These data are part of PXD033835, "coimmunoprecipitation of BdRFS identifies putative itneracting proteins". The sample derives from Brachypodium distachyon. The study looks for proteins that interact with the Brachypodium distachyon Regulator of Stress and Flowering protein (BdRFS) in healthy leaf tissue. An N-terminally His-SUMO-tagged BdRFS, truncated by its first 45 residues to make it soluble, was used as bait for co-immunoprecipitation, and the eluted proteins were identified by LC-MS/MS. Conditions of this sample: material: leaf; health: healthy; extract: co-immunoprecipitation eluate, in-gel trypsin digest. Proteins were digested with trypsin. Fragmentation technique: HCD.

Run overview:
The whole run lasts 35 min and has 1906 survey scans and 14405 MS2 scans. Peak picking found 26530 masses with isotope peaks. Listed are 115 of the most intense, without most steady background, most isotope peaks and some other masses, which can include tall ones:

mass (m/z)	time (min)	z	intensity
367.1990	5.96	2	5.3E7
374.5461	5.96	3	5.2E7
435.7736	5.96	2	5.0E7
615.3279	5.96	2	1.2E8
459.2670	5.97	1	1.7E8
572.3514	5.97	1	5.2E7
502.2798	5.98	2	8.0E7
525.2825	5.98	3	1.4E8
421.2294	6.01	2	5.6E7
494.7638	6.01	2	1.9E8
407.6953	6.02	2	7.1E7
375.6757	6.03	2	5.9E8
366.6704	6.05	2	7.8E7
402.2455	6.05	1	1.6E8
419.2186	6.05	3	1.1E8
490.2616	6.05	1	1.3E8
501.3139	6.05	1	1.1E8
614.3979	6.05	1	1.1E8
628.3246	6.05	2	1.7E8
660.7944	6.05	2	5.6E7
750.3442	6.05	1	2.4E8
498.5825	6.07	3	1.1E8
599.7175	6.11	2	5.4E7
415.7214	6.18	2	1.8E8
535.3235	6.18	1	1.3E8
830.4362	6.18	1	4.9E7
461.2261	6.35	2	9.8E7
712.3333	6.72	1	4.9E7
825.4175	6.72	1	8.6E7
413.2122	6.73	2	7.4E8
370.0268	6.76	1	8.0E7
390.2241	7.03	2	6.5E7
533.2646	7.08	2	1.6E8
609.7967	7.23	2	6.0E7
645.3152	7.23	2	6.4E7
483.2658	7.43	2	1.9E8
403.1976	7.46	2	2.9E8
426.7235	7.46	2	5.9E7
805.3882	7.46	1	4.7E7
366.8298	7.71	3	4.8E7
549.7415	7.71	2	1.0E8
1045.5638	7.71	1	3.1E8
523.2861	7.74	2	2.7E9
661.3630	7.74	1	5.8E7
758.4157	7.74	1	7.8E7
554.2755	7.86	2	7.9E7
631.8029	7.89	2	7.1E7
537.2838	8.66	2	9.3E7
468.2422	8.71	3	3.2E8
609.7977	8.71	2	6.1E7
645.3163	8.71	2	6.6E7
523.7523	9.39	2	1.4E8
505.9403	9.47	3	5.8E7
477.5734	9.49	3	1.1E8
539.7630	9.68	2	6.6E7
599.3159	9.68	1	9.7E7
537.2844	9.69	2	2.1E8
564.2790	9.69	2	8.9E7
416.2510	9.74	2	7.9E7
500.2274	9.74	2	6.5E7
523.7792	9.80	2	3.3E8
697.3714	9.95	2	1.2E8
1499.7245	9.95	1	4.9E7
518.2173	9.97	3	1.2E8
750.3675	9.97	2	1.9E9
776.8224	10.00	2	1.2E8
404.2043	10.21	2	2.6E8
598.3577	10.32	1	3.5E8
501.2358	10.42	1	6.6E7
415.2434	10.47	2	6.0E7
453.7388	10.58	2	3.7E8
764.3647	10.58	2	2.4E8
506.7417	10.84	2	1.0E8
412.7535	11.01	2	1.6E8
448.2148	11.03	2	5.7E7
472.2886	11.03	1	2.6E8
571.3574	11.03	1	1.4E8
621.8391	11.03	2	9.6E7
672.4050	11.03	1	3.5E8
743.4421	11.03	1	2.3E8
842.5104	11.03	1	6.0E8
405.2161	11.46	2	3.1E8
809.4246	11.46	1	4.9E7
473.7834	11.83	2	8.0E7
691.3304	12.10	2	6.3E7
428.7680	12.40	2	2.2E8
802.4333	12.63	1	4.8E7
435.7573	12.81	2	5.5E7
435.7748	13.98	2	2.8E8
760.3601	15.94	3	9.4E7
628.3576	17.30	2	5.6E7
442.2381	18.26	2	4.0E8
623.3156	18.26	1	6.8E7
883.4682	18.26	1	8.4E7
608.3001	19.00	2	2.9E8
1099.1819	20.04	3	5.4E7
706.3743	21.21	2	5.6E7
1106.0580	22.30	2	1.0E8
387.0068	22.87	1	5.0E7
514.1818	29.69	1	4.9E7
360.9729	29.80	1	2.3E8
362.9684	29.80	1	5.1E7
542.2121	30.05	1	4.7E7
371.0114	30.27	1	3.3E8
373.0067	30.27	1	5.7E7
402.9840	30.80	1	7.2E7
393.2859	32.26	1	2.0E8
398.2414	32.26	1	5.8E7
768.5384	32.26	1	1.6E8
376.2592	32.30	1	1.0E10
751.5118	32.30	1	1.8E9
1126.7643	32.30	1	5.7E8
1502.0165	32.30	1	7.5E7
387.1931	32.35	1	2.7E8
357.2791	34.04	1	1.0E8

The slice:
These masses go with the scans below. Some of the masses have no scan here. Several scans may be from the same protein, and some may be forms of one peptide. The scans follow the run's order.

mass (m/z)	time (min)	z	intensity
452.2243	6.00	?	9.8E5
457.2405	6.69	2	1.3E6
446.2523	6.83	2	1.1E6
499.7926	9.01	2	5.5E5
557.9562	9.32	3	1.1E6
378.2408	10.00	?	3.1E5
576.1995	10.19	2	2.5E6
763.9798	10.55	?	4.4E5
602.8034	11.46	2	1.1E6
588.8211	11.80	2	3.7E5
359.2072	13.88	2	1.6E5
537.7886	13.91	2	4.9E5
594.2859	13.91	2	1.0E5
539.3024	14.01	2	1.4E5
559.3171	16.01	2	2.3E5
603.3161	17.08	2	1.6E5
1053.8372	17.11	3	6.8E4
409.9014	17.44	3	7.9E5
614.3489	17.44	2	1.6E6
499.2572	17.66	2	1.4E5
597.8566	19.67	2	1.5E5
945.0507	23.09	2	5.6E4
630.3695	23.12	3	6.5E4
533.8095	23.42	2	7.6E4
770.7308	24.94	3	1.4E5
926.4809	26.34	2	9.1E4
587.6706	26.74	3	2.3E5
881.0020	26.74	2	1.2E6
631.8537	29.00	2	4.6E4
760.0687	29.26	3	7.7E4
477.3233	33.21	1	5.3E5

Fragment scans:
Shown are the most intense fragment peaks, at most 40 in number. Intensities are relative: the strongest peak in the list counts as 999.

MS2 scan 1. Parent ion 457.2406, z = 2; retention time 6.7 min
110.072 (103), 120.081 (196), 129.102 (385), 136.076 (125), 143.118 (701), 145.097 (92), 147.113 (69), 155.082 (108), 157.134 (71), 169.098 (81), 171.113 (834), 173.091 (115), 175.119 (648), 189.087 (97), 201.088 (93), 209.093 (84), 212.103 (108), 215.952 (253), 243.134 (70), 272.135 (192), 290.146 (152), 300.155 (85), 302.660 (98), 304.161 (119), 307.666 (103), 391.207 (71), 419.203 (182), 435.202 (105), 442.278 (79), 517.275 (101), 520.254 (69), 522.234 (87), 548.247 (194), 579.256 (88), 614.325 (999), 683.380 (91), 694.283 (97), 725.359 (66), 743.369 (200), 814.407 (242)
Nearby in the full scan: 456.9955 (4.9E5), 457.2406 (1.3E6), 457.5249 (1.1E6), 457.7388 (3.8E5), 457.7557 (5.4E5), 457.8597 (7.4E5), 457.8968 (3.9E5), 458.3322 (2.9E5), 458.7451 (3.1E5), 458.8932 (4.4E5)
Peptide candidates: {"VAEPNIDR": "99%"}
Protein: Pre-mRNA-splicing factor SYF2 (LOC100840457, I1GM62)
Identified fragments: 143.118 a(2); 171.113 b(2); 173.091 int. AE-CO; 175.119 y(1); 201.088 int. AE; 212.103 int. PN; 272.135 y(2)-H2O; 290.146 y(2); 300.155 b(3); 307.666 y(5)++; 517.275 y(4); 614.325 y(5); 725.359 y(6)-H2O; 743.369 y(6); 814.407 y(7)

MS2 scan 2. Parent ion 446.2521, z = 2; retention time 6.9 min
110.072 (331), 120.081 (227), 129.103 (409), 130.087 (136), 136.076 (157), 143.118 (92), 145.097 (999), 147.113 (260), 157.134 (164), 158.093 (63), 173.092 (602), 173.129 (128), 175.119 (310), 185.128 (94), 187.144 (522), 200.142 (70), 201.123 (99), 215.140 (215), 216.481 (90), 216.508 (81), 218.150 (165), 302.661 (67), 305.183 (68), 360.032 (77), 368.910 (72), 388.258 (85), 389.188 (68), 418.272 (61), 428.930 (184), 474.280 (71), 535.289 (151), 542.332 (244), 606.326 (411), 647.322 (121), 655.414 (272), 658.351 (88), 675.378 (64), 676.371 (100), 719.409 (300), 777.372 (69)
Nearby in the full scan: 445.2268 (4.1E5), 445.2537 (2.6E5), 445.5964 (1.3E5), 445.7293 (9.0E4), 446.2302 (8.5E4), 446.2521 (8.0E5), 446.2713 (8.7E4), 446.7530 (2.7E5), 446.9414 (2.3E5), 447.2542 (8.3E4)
Peptide candidates: {"TALAM[+15.9949]GIAK": "99%"}
Protein: RuvB-like helicase (LOC100840397, I1GT06)
Identified fragments: 129.103 y(1)-H2O; 130.087 y(1)-NH3; 145.097 a(2); 147.113 y(1); 157.134 int. AL-CO; 173.092 b(2); 185.128 int. AL; 201.123 y(2)-NH3; 218.150 y(2); 388.258 y(4); 389.188 int. LAM[+15.9949]G; 535.289 y(5); 542.332 y(6)-CH4SO; 606.326 y(6); 655.414 y(7)-CH4SO; 719.409 y(7)

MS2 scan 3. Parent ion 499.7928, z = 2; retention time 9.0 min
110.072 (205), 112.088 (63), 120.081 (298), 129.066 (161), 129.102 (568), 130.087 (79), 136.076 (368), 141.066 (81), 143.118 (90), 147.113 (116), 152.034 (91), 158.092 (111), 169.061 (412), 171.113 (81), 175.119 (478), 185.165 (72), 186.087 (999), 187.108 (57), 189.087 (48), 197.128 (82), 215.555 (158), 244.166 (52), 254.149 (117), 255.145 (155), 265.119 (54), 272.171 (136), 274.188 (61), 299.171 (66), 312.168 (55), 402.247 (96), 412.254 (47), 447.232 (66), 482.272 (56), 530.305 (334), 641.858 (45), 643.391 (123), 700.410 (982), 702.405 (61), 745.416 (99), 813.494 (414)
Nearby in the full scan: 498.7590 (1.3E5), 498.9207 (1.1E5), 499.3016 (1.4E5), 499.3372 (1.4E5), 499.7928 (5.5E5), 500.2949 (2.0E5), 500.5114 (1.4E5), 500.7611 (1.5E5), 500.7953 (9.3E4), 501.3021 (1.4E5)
Peptide candidates: {"GQIGIQQVR": "99%"}
Protein: Chloroplast inner envelope protein (LOC104583675, A0A2K2D016)
Identified fragments: 112.088 imm. R-NH3; 143.118 int. IG-CO; 158.092 a(2); 169.061 b(2)-NH3; 171.113 int. IG; 175.119 y(1); 186.087 b(2); 274.188 y(2); 299.171 b(3); 402.247 y(3); 412.254 int. QIGI; 530.305 y(4); 643.391 y(5); 700.410 y(6); 813.494 y(7)

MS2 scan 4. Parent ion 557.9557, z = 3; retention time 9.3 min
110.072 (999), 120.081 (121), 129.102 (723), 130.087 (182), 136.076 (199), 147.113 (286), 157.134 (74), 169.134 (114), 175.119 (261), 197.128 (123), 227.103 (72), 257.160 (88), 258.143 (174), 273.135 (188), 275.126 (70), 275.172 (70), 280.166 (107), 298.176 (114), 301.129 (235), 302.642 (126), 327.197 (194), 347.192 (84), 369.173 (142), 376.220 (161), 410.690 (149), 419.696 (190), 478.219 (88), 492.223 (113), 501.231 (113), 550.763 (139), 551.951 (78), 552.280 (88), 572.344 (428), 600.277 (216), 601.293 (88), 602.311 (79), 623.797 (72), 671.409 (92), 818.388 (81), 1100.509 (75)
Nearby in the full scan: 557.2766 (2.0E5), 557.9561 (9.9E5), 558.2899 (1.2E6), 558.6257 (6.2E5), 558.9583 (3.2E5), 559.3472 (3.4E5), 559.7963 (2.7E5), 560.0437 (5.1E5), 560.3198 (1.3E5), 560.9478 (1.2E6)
Peptide candidates: {"HYIGEHTYVPVTQK": "99%"}
Protein: Peptidase A1 domain-containing protein (BRADI_2g16160v3, A0A0Q3K257)
Identified fragments: 110.072 imm. H; 129.102 y(1)-H2O; 130.087 y(1)-NH3; 136.076 imm. Y; 147.113 y(1); 169.134 int. VP-CO; 197.128 int. VP; 257.160 y(2)-H2O; 258.143 y(2)-NH3; 273.135 a(2); 275.172 y(2); 280.166 int. PVT-H2O; 298.176 int. PVT; 301.129 b(2); 369.173 b(6)++; 376.220 y(3); 410.690 b(7)-H2O++; 419.696 b(7)++; 492.223 b(8)-H2O++; 501.231 b(8)++; 550.763 b(9)++; 551.951 parent-H2O+++; 552.280 parent-NH3+++; 572.344 y(5); 600.277 b(5); 671.409 y(6); 1100.509 b(9)

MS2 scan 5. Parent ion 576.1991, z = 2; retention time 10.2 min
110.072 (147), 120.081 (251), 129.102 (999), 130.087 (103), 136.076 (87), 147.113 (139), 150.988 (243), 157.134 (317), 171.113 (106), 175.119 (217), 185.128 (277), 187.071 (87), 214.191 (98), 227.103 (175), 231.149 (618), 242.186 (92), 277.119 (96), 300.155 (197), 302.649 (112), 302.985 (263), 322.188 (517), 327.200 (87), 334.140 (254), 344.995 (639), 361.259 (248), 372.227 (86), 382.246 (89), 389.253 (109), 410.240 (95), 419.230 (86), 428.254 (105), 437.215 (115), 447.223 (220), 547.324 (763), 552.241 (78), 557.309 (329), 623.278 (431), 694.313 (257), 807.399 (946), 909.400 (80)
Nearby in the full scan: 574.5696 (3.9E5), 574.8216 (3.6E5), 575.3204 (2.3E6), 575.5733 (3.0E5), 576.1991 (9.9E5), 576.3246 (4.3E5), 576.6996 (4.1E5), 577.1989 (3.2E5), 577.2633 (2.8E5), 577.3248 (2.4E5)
Peptide candidates: no confident match

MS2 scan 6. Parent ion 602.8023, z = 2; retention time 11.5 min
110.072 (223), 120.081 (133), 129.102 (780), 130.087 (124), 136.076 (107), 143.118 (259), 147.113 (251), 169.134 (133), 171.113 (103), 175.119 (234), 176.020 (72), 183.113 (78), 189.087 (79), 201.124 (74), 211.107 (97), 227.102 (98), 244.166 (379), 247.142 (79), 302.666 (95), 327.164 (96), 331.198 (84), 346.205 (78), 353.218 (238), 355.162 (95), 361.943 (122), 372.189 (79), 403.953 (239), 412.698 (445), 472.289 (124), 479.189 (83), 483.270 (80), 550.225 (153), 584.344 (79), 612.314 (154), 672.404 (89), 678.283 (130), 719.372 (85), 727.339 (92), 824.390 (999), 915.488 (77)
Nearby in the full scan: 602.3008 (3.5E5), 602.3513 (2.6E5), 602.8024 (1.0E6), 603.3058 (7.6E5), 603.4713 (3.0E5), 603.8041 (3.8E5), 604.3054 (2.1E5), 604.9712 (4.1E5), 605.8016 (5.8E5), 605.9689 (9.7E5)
Peptide candidates: {"[-17.0265]-QVGLPDEHAQK": "99%"}
Protein: Chloroplast inner envelope protein (LOC104583675, A0A2K2D016)
Identified fragments: 110.072 imm. H; 129.102 y(1)-H2O; 130.087 y(1)-NH3; 147.113 y(1); 183.113 a(2); 211.107 b(2); 346.205 y(3); 355.162 y(6)-H2O++; 412.698 y(7)++; 479.189 int. PDEH; 483.270 y(4); 550.225 int. PDEHA; 612.314 y(5); 678.283 int. PDEHAQ; 727.339 y(6); 824.390 y(7)

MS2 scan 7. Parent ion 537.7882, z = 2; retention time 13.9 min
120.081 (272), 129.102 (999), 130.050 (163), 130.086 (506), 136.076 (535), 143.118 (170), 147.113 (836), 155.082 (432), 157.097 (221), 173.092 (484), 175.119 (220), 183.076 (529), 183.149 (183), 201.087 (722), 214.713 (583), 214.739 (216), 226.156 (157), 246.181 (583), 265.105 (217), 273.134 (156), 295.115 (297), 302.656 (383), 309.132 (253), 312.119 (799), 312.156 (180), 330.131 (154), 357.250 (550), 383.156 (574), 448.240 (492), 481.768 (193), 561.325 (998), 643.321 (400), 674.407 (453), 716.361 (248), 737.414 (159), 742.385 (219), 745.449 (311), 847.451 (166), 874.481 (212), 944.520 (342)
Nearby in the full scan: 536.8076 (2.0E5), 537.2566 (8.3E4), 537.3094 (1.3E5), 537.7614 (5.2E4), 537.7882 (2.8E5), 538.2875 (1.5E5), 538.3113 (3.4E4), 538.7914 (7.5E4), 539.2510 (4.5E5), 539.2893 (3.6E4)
Peptide candidates: {"EAEAIISDVK": "99%"}
Protein: Chloroplast inner envelope protein (LOC104583675, A0A2K2D016)
Identified fragments: 129.102 y(1)-H2O; 130.086 y(1)-NH3; 147.113 y(1); 173.092 a(2); 183.076 b(2)-H2O; 201.087 b(2); 246.181 y(2); 312.119 b(3)-H2O; 330.131 b(3); 383.156 b(4)-H2O; 448.240 y(4); 561.325 y(5); 674.407 y(6); 745.449 y(7); 874.481 y(8)

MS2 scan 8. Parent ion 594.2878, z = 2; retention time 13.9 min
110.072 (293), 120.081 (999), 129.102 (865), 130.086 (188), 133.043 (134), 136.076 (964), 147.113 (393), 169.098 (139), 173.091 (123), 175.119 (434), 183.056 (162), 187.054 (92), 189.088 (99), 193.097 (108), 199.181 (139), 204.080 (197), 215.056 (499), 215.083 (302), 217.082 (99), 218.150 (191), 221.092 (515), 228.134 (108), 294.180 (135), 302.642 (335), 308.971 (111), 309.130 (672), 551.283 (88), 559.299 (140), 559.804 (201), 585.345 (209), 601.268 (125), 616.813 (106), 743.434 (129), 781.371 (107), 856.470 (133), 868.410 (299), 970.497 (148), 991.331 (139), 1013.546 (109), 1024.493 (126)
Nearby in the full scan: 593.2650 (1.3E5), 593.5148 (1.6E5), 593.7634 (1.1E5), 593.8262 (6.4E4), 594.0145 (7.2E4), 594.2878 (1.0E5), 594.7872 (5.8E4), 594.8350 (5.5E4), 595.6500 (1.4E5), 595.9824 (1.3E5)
Peptide candidates: {"YGVSTQ[+0.9840]DAAFK": "95%"}
Protein: Chloroplast inner envelope protein (LOC104583675, A0A2K2D016)
Identified fragments: 120.081 imm. F; 129.102 y(1)-H2O; 130.086 y(1)-NH3; 136.076 imm. Y; 147.113 y(1); 193.097 a(2); 221.092 b(2); 294.180 y(2); 551.283 y(5); 781.371 y(7); 868.410 y(8); 1024.493 y(10)

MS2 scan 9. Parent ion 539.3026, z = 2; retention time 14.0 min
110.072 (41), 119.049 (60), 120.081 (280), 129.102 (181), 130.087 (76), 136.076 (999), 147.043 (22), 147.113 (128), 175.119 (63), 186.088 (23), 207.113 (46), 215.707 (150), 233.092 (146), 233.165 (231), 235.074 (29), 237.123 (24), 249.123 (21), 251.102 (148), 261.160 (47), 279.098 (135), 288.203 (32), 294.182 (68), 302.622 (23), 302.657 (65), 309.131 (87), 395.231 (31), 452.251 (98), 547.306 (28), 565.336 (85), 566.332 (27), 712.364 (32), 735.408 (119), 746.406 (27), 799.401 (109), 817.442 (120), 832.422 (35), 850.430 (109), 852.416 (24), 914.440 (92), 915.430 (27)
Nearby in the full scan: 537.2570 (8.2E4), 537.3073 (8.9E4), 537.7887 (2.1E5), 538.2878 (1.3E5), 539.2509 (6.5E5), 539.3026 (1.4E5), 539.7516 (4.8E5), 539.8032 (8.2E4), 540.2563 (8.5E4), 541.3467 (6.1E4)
Peptide candidates: {"FIAAQADTLK": "90%"}
Protein: Starch synthase, chloroplastic/amyloplastic (LOC100836636, I1HH88)
Identified fragments: 120.081 imm. F; 129.102 y(1)-H2O; 130.087 y(1)-NH3; 147.113 y(1); 233.165 a(2); 261.160 b(2); 547.306 y(5); 746.406 y(7); 817.442 y(8)
Apparently also in the isolation window: YDSM[+15.9949]LGTFK/2 at m/z 539.25, with 279.098 b(2); 294.182 y(2); 395.231 y(3); 452.251 y(4); 565.336 y(5); 799.401 y(7)

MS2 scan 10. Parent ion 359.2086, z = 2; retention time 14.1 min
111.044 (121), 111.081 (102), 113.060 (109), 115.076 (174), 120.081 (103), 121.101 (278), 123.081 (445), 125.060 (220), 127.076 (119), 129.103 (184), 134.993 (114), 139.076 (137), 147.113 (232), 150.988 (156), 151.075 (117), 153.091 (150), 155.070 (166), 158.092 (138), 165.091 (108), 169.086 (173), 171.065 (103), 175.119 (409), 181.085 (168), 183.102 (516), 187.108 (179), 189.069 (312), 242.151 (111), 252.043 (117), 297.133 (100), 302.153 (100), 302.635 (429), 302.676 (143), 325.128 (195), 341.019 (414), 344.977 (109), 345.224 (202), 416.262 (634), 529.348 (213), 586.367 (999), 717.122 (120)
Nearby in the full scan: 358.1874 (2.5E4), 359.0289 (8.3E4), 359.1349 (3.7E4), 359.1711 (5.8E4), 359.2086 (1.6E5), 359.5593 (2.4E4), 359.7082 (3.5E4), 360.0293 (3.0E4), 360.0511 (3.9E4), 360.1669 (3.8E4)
Peptide candidates: {"MGLGIAR": "55%"}
Protein: CBS domain-containing protein (LOC100838330, A0A0Q3LCS3), if the peptide is right
Identified fragments: 158.092 y(1)-NH3; 175.119 y(1); 189.069 b(2); 242.151 int. GIA; 302.153 b(3); 416.262 y(4); 529.348 y(5); 586.367 y(6)

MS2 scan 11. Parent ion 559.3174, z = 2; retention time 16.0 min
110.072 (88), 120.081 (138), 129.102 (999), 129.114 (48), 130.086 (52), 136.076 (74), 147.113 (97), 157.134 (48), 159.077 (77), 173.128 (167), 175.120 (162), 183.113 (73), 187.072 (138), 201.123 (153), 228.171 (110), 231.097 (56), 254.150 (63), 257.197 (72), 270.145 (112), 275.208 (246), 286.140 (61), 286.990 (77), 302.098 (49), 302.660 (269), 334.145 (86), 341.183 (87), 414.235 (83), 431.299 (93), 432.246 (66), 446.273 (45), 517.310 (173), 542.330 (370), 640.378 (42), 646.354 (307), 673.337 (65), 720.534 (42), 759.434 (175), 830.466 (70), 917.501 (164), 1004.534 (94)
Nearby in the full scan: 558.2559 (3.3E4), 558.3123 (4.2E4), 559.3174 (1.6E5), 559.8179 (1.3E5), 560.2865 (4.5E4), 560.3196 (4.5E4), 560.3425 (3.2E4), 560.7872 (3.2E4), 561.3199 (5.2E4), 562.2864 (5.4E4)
Peptide candidates: {"LSSAIEASIAR": "99%"}
Protein: Chloroplast inner envelope protein (LOC104583675, A0A2K2D016)
Identified fragments: 129.114 imm. R; 173.128 a(2); 175.120 y(1); 183.113 b(2)-H2O; 201.123 b(2); 270.145 b(3)-H2O; 341.183 b(4)-H2O; 446.273 y(4); 517.310 y(5); 646.354 y(6); 759.434 y(7); 830.466 y(8); 917.501 y(9); 1004.534 y(10)

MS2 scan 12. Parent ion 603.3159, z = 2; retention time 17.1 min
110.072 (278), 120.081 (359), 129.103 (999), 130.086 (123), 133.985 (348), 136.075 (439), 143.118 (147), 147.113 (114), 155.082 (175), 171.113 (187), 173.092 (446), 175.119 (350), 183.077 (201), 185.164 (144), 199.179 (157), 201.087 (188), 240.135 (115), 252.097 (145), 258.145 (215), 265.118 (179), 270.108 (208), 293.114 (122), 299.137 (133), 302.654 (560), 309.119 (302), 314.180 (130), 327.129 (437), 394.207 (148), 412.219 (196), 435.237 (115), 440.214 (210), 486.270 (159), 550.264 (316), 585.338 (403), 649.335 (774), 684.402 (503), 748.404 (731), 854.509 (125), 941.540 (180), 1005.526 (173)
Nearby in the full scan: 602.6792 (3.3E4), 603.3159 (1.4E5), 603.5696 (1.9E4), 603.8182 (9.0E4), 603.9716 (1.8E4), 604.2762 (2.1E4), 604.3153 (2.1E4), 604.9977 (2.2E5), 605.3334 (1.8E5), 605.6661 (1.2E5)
Peptide candidates: {"EASGLVVDM[+15.9949]IR": "99%"}
Protein: RuvB-like helicase (LOC100835511, I1HT67)
Identified fragments: 173.092 a(2); 175.119 y(1); 183.077 b(2)-H2O; 201.087 b(2); 240.135 int. SGL-H2O; 258.145 int. SGL; 270.108 b(3)-H2O; 327.129 b(4)-H2O; 435.237 y(3); 440.214 b(5)-H2O; 550.264 y(4); 585.338 y(5)-CH4SO; 649.335 y(5); 684.402 y(6)-CH4SO; 748.404 y(6); 854.509 y(8)-CH4SO; 941.540 y(9)-CH4SO

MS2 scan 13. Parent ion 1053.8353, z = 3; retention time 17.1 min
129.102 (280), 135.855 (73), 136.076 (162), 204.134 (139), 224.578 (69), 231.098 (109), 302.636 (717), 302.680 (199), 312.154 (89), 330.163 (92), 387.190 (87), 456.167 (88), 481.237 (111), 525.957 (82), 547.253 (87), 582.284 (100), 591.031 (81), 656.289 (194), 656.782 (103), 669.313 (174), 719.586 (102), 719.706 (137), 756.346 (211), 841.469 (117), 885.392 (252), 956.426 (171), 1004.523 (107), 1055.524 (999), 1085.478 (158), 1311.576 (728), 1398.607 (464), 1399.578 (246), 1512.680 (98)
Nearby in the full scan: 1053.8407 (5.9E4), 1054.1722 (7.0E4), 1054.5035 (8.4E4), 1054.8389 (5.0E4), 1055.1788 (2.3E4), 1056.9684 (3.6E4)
Peptide candidates: {"IKENKEVYEGEVTELSPEEAESSTGGYGK": "90%"}
Protein: RuvB-like helicase (LOC100835511, I1HT67)
Identified fragments: 129.102 y(1)-H2O; 136.076 imm. Y; 204.134 y(2); 231.098 int. TE; 312.154 int. EVT-H2O; 330.163 int. EVT; 481.237 y(5); 582.284 y(6); 656.289 y(13)++; 669.313 y(7); 756.346 y(8); 841.469 b(7); 885.392 y(9); 956.426 y(10); 1004.523 b(8); 1085.478 y(11); 1311.576 y(13); 1398.607 y(14)

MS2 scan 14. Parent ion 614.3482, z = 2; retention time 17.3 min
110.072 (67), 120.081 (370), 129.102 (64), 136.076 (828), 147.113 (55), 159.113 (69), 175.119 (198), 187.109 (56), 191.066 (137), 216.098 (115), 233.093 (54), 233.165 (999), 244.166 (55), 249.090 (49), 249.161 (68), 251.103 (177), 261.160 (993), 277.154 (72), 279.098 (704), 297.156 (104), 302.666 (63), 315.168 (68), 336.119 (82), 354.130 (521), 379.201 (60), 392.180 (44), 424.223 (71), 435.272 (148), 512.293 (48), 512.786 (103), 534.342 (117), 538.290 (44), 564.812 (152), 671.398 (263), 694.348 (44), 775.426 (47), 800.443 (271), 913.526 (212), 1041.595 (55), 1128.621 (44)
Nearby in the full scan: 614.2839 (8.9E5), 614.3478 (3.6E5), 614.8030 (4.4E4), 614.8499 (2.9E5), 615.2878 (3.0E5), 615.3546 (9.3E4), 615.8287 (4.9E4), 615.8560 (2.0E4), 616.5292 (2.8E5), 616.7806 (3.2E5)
Peptide candidates: {"VSQLEHVFIR": "99%"}
Protein: Small nuclear ribonucleoprotein Sm D3 (LOC100821324, I1HW00)
Identified fragments: 110.072 imm. H; 120.081 imm. F; 159.113 a(2); 175.119 y(1); 187.109 b(2); 297.156 b(3)-H2O; 315.168 b(3); 435.272 y(3); 512.293 y(8)-H2O++; 512.786 y(8)-NH3++; 534.342 y(4); 564.812 y(9)++; 671.398 y(5); 694.348 b(6); 800.443 y(6); 913.526 y(7); 1041.595 y(8); 1128.621 y(9)

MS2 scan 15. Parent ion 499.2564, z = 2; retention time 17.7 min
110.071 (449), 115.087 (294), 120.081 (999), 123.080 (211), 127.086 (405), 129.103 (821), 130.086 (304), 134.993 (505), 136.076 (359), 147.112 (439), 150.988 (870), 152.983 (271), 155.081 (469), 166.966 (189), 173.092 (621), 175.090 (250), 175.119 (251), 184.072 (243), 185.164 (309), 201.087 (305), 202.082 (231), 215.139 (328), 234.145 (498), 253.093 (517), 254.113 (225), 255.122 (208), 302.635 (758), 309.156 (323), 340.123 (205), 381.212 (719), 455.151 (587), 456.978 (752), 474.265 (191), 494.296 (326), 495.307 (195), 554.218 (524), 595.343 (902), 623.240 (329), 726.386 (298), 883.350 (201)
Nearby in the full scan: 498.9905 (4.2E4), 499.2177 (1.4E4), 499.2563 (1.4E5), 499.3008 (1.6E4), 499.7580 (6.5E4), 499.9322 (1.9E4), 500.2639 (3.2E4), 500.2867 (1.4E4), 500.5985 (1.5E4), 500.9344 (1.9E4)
Peptide candidates: {"EAAMTIFSK": "99%"}
Protein: Chloroplast inner envelope protein (LOC104583675, A0A2K2D016)
Identified fragments: 120.081 imm. F; 129.103 y(1)-H2O; 130.086 y(1)-NH3; 147.112 y(1); 173.092 a(2); 201.087 b(2); 234.145 y(2); 254.113 b(3)-H2O; 381.212 y(3); 494.296 y(4); 595.343 y(5); 726.386 y(6)

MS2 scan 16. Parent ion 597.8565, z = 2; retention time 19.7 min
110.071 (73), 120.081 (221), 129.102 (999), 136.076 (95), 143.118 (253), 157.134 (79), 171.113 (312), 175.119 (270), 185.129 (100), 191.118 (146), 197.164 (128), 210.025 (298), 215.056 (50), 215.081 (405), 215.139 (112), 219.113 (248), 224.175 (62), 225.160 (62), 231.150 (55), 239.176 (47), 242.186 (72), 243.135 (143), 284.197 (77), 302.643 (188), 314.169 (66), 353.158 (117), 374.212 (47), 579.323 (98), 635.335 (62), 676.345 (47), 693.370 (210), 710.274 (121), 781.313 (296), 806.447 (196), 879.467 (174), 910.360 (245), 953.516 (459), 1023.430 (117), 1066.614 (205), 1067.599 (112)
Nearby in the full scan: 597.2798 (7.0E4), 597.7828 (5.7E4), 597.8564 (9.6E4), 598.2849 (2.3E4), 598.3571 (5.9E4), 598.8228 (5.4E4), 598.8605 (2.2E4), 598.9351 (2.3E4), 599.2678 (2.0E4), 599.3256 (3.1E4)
Peptide candidates: {"KLFLNYIQR": "99%"}
Protein: Chloroplast inner envelope protein (LOC104583675, A0A2K2D016)
Identified fragments: 120.081 imm. F; 136.076 imm. Y; 175.119 y(1); 224.175 b(2)-H2O; 225.160 b(2)-NH3; 242.186 b(2); 579.323 y(4); 676.345 y(5)-NH3; 693.370 y(5); 806.447 y(6); 953.516 y(7); 1066.614 y(8)

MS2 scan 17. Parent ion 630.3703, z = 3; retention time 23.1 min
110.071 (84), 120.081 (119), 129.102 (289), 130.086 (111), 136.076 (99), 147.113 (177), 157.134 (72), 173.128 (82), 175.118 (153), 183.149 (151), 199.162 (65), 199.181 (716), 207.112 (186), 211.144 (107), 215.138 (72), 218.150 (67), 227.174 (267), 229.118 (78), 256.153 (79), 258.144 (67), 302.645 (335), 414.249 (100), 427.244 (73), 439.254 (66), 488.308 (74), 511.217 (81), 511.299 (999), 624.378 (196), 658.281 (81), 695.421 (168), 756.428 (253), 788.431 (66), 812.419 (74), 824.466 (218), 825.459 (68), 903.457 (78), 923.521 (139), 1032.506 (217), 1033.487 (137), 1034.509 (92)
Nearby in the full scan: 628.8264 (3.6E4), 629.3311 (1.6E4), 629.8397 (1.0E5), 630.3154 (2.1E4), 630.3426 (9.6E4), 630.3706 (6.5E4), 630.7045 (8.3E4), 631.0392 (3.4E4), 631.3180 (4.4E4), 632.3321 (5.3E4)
Peptide candidates: {"KELTGVQPLVEALPPAAR": "99%"}
Protein: Chloroplast inner envelope protein (LOC104583675, A0A2K2D016)
Identified fragments: 175.118 y(1); 256.153 y(5)++; 258.144 b(2); 414.249 y(4); 427.244 b(8)++; 439.254 int. PLVE; 511.299 y(5); 624.378 y(6); 695.421 y(7); 756.428 b(7); 824.466 y(8); 923.521 y(9)

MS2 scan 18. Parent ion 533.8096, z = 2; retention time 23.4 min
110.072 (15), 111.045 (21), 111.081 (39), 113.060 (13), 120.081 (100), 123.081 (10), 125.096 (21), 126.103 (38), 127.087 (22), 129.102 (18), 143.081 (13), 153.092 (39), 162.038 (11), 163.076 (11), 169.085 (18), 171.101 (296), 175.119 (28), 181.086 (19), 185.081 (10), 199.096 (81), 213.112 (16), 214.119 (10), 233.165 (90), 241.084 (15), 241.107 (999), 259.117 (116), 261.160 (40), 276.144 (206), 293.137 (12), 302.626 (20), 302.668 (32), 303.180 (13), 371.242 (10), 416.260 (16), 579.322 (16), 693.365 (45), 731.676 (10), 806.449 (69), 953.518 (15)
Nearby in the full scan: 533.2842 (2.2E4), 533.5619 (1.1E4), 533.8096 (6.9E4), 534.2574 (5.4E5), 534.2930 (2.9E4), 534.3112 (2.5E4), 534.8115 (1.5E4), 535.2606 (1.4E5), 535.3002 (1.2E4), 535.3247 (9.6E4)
Relative to scan 16, this peptide measures about 128.09 Da lighter. Recurring here: that scan's y(1), y(4), y(5), y(6) and y(7).
Peptide candidates: {"LFLNYIQR": "99%"}
Protein: Chloroplast inner envelope protein (LOC104583675, A0A2K2D016)
Identified fragments: 120.081 imm. F; 175.119 y(1); 233.165 a(2); 261.160 b(2); 303.180 y(2); 416.260 y(3); 579.322 y(4); 693.365 y(5); 806.449 y(6); 953.518 y(7)

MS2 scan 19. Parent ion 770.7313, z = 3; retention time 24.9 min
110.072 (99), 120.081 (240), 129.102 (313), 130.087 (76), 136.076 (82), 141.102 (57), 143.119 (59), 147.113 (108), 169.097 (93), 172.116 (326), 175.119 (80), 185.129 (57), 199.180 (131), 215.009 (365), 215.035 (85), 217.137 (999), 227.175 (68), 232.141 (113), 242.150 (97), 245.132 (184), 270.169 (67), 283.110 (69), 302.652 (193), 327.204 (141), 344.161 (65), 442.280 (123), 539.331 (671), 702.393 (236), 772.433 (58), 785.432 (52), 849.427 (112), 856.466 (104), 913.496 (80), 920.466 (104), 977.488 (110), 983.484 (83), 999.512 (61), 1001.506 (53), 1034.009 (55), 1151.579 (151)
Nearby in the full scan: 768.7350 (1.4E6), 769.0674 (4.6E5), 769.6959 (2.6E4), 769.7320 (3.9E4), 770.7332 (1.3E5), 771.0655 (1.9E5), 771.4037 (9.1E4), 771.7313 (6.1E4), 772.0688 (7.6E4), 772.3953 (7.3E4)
Peptide candidates: {"MIPTKPM[+15.9949]VVETFAM[+15.9949]YPPLGR": "90%"}
Protein: Elongation factor 1-alpha (LOC104581282, I1GMP2)
Identified fragments: 120.081 imm. F; 136.076 imm. Y; 175.119 y(1); 217.137 a(2); 232.141 y(2); 245.132 b(2); 270.169 y(5)++; 327.204 int. PTK; 344.161 int. PM[+15.9949]V; 442.280 y(4); 539.331 y(5); 702.393 y(6); 785.432 y(7)-CH4SO; 849.427 y(7); 856.466 y(8)-CH4SO; 920.466 y(8); 983.484 b(17)++

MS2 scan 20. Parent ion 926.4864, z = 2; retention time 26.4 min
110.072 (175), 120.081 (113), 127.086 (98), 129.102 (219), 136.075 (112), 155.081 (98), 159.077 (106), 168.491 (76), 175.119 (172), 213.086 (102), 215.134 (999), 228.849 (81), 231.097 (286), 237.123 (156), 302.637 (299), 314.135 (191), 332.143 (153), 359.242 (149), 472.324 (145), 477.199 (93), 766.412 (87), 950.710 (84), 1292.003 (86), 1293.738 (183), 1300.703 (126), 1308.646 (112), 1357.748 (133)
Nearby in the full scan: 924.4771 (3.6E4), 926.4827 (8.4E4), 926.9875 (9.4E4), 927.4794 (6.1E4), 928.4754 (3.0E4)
Peptide candidates: {"TETYGPTEM[+15.9949]IQILAIR": "90%"}
Protein: RuvB-like helicase (LOC100835511, I1HT67)
Identified fragments: 136.075 imm. Y; 175.119 y(1); 213.086 b(2)-H2O; 231.097 b(2); 314.135 b(3)-H2O; 332.143 b(3); 359.242 y(3); 472.324 y(4); 477.199 b(4)-H2O; 1357.748 y(12)

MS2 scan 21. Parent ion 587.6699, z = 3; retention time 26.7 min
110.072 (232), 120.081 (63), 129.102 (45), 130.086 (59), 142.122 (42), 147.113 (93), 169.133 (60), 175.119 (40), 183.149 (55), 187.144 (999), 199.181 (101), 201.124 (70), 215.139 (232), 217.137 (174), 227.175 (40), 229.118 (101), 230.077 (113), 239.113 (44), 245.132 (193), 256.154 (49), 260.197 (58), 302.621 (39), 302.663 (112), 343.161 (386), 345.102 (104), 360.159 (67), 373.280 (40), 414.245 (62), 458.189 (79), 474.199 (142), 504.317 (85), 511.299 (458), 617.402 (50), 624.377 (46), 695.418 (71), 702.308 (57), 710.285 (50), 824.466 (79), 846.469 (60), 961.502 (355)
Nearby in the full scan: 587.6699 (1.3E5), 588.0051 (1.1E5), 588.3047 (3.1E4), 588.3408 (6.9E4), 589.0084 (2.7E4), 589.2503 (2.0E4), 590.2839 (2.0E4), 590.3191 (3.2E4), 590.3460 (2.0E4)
Relative to scan 17, this peptide measures about 128.10 Da lighter. The peaks in common include that scan's y(1), y(4), y(5), y(5)++, y(6), y(7) and y(8).
Peptide candidates: {"ELTGVQPLVEALPPAAR": "90%"}
Protein: Chloroplast inner envelope protein (LOC104583675, A0A2K2D016)
Identified fragments: 175.119 y(1); 215.139 a(2); 256.154 y(5)++; 414.245 y(4); 511.299 y(5); 624.377 y(6); 695.418 y(7); 824.466 y(8)

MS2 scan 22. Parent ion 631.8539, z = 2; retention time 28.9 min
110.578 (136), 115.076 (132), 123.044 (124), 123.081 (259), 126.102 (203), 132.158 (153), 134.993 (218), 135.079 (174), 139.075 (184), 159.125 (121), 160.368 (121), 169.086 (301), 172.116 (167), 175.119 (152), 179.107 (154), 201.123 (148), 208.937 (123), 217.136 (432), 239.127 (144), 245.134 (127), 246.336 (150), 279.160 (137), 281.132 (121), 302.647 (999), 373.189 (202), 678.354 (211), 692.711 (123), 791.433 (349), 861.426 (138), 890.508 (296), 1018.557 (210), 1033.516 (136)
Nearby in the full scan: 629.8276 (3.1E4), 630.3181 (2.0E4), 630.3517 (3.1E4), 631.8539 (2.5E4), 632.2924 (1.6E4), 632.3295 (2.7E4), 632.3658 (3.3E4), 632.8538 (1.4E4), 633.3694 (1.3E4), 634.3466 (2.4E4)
Peptide candidates: {"MLQVIQEVFR": "99%"}
Protein: Sucrose-phosphate synthase (LOC100844859, I1HUL8)
Identified fragments: 175.119 y(1); 217.136 a(2); 245.134 b(2); 373.189 b(3); 678.354 y(5); 791.433 y(6); 890.508 y(7); 1018.557 y(8)

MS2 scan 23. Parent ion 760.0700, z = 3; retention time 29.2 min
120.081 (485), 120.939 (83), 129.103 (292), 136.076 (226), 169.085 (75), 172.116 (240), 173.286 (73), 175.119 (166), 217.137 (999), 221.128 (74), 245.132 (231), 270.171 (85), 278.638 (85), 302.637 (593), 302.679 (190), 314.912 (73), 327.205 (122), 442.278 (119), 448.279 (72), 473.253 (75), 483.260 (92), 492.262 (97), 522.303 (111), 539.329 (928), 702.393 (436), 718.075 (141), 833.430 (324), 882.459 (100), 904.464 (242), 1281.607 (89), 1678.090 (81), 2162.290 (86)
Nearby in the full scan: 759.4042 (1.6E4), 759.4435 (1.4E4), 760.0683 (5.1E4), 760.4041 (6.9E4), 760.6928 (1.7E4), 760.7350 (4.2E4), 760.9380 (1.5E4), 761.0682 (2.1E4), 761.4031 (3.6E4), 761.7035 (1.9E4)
Relative to scan 19, the neutral mass is about 31.98 Da lighter. The peaks in common include scan 19's b(2), y(1), y(4), y(5), y(5)++ and y(6).
Peptide candidates: {"MIPTKPMVVETFAMYPPLGR": "90%"}
Protein: Elongation factor 1-alpha (LOC104581282, I1GMP2)
Identified fragments: 120.081 imm. F; 136.076 imm. Y; 175.119 y(1); 217.137 a(2); 245.132 b(2); 270.171 y(5)++; 327.205 int. PTK; 442.278 y(4); 522.303 y(5)-NH3; 539.329 y(5); 702.393 y(6); 833.430 y(7); 904.464 y(8); 1281.607 y(11)

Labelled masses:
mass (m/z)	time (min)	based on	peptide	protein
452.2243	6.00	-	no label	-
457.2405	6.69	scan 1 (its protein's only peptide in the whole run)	VAEPNIDR	Pre-mRNA-splicing factor SYF2 (I1GM62) (rests on one peptide)
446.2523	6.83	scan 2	TALAM[+15.9949]GIAK	RuvB-like helicase (I1GT06)
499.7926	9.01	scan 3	GQIGIQQVR	Chloroplast inner envelope protein (A0A2K2D016)
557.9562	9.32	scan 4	HYIGEHTYVPVTQK	Peptidase A1 domain-containing protein (A0A0Q3K257)
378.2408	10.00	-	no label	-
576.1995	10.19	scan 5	no label	-
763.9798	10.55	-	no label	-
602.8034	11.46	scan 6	[-17.0265]-QVGLPDEHAQK	Chloroplast inner envelope protein (A0A2K2D016)
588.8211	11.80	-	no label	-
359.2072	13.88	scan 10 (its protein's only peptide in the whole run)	MGLGIAR (uncertain)	CBS domain-containing protein (A0A0Q3LCS3), if the peptide is right (rests on one peptide)
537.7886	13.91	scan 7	EAEAIISDVK	Chloroplast inner envelope protein (A0A2K2D016)
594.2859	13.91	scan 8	YGVSTQ[+0.9840]DAAFK	Chloroplast inner envelope protein (A0A2K2D016)
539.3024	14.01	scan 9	FIAAQADTLK	Starch synthase, chloroplastic/amyloplastic (I1HH88)
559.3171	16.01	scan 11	LSSAIEASIAR	Chloroplast inner envelope protein (A0A2K2D016)
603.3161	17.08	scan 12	EASGLVVDM[+15.9949]IR	RuvB-like helicase (I1HT67)
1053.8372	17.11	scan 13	IKENKEVYEGEVTELSPEEAESSTGGYGK	RuvB-like helicase (I1HT67)
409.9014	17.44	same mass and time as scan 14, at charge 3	VSQLEHVFIR	Small nuclear ribonucleoprotein Sm D3 (I1HW00)
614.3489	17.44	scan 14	VSQLEHVFIR	Small nuclear ribonucleoprotein Sm D3 (I1HW00)
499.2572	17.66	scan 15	EAAMTIFSK	Chloroplast inner envelope protein (A0A2K2D016)
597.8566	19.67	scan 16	KLFLNYIQR	Chloroplast inner envelope protein (A0A2K2D016)
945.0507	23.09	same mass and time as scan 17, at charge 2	KELTGVQPLVEALPPAAR	Chloroplast inner envelope protein (A0A2K2D016)
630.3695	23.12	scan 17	KELTGVQPLVEALPPAAR	Chloroplast inner envelope protein (A0A2K2D016)
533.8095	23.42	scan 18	LFLNYIQR	Chloroplast inner envelope protein (A0A2K2D016)
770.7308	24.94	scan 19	MIPTKPM[+15.9949]VVETFAM[+15.9949]YPPLGR	Elongation factor 1-alpha (I1GMP2)
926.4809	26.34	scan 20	TETYGPTEM[+15.9949]IQILAIR	RuvB-like helicase (I1HT67)
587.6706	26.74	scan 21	ELTGVQPLVEALPPAAR	Chloroplast inner envelope protein (A0A2K2D016)
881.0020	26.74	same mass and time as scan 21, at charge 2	ELTGVQPLVEALPPAAR	Chloroplast inner envelope protein (A0A2K2D016)
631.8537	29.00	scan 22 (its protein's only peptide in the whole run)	MLQVIQEVFR	Sucrose-phosphate synthase (I1HUL8) (rests on one peptide)
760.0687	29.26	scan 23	MIPTKPMVVETFAMYPPLGR	Elongation factor 1-alpha (I1GMP2)
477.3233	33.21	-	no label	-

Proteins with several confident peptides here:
- Scans 3, 6, 7, 8, 11, 15, 16, 17, 18 and 21: 10 peptides of Chloroplast inner envelope protein (LOC104583675, A0A2K2D016). These scans cover residues 52-69, 154-164, 438-447, 576-584, 588-596, 788-798 and 808-827 of its 998 residues.
- Scans 12, 13 and 20: 3 peptides of RuvB-like helicase (LOC100835511, I1HT67). These scans cover residues 47-57, 124-152 and 362-377 of its 455 residues.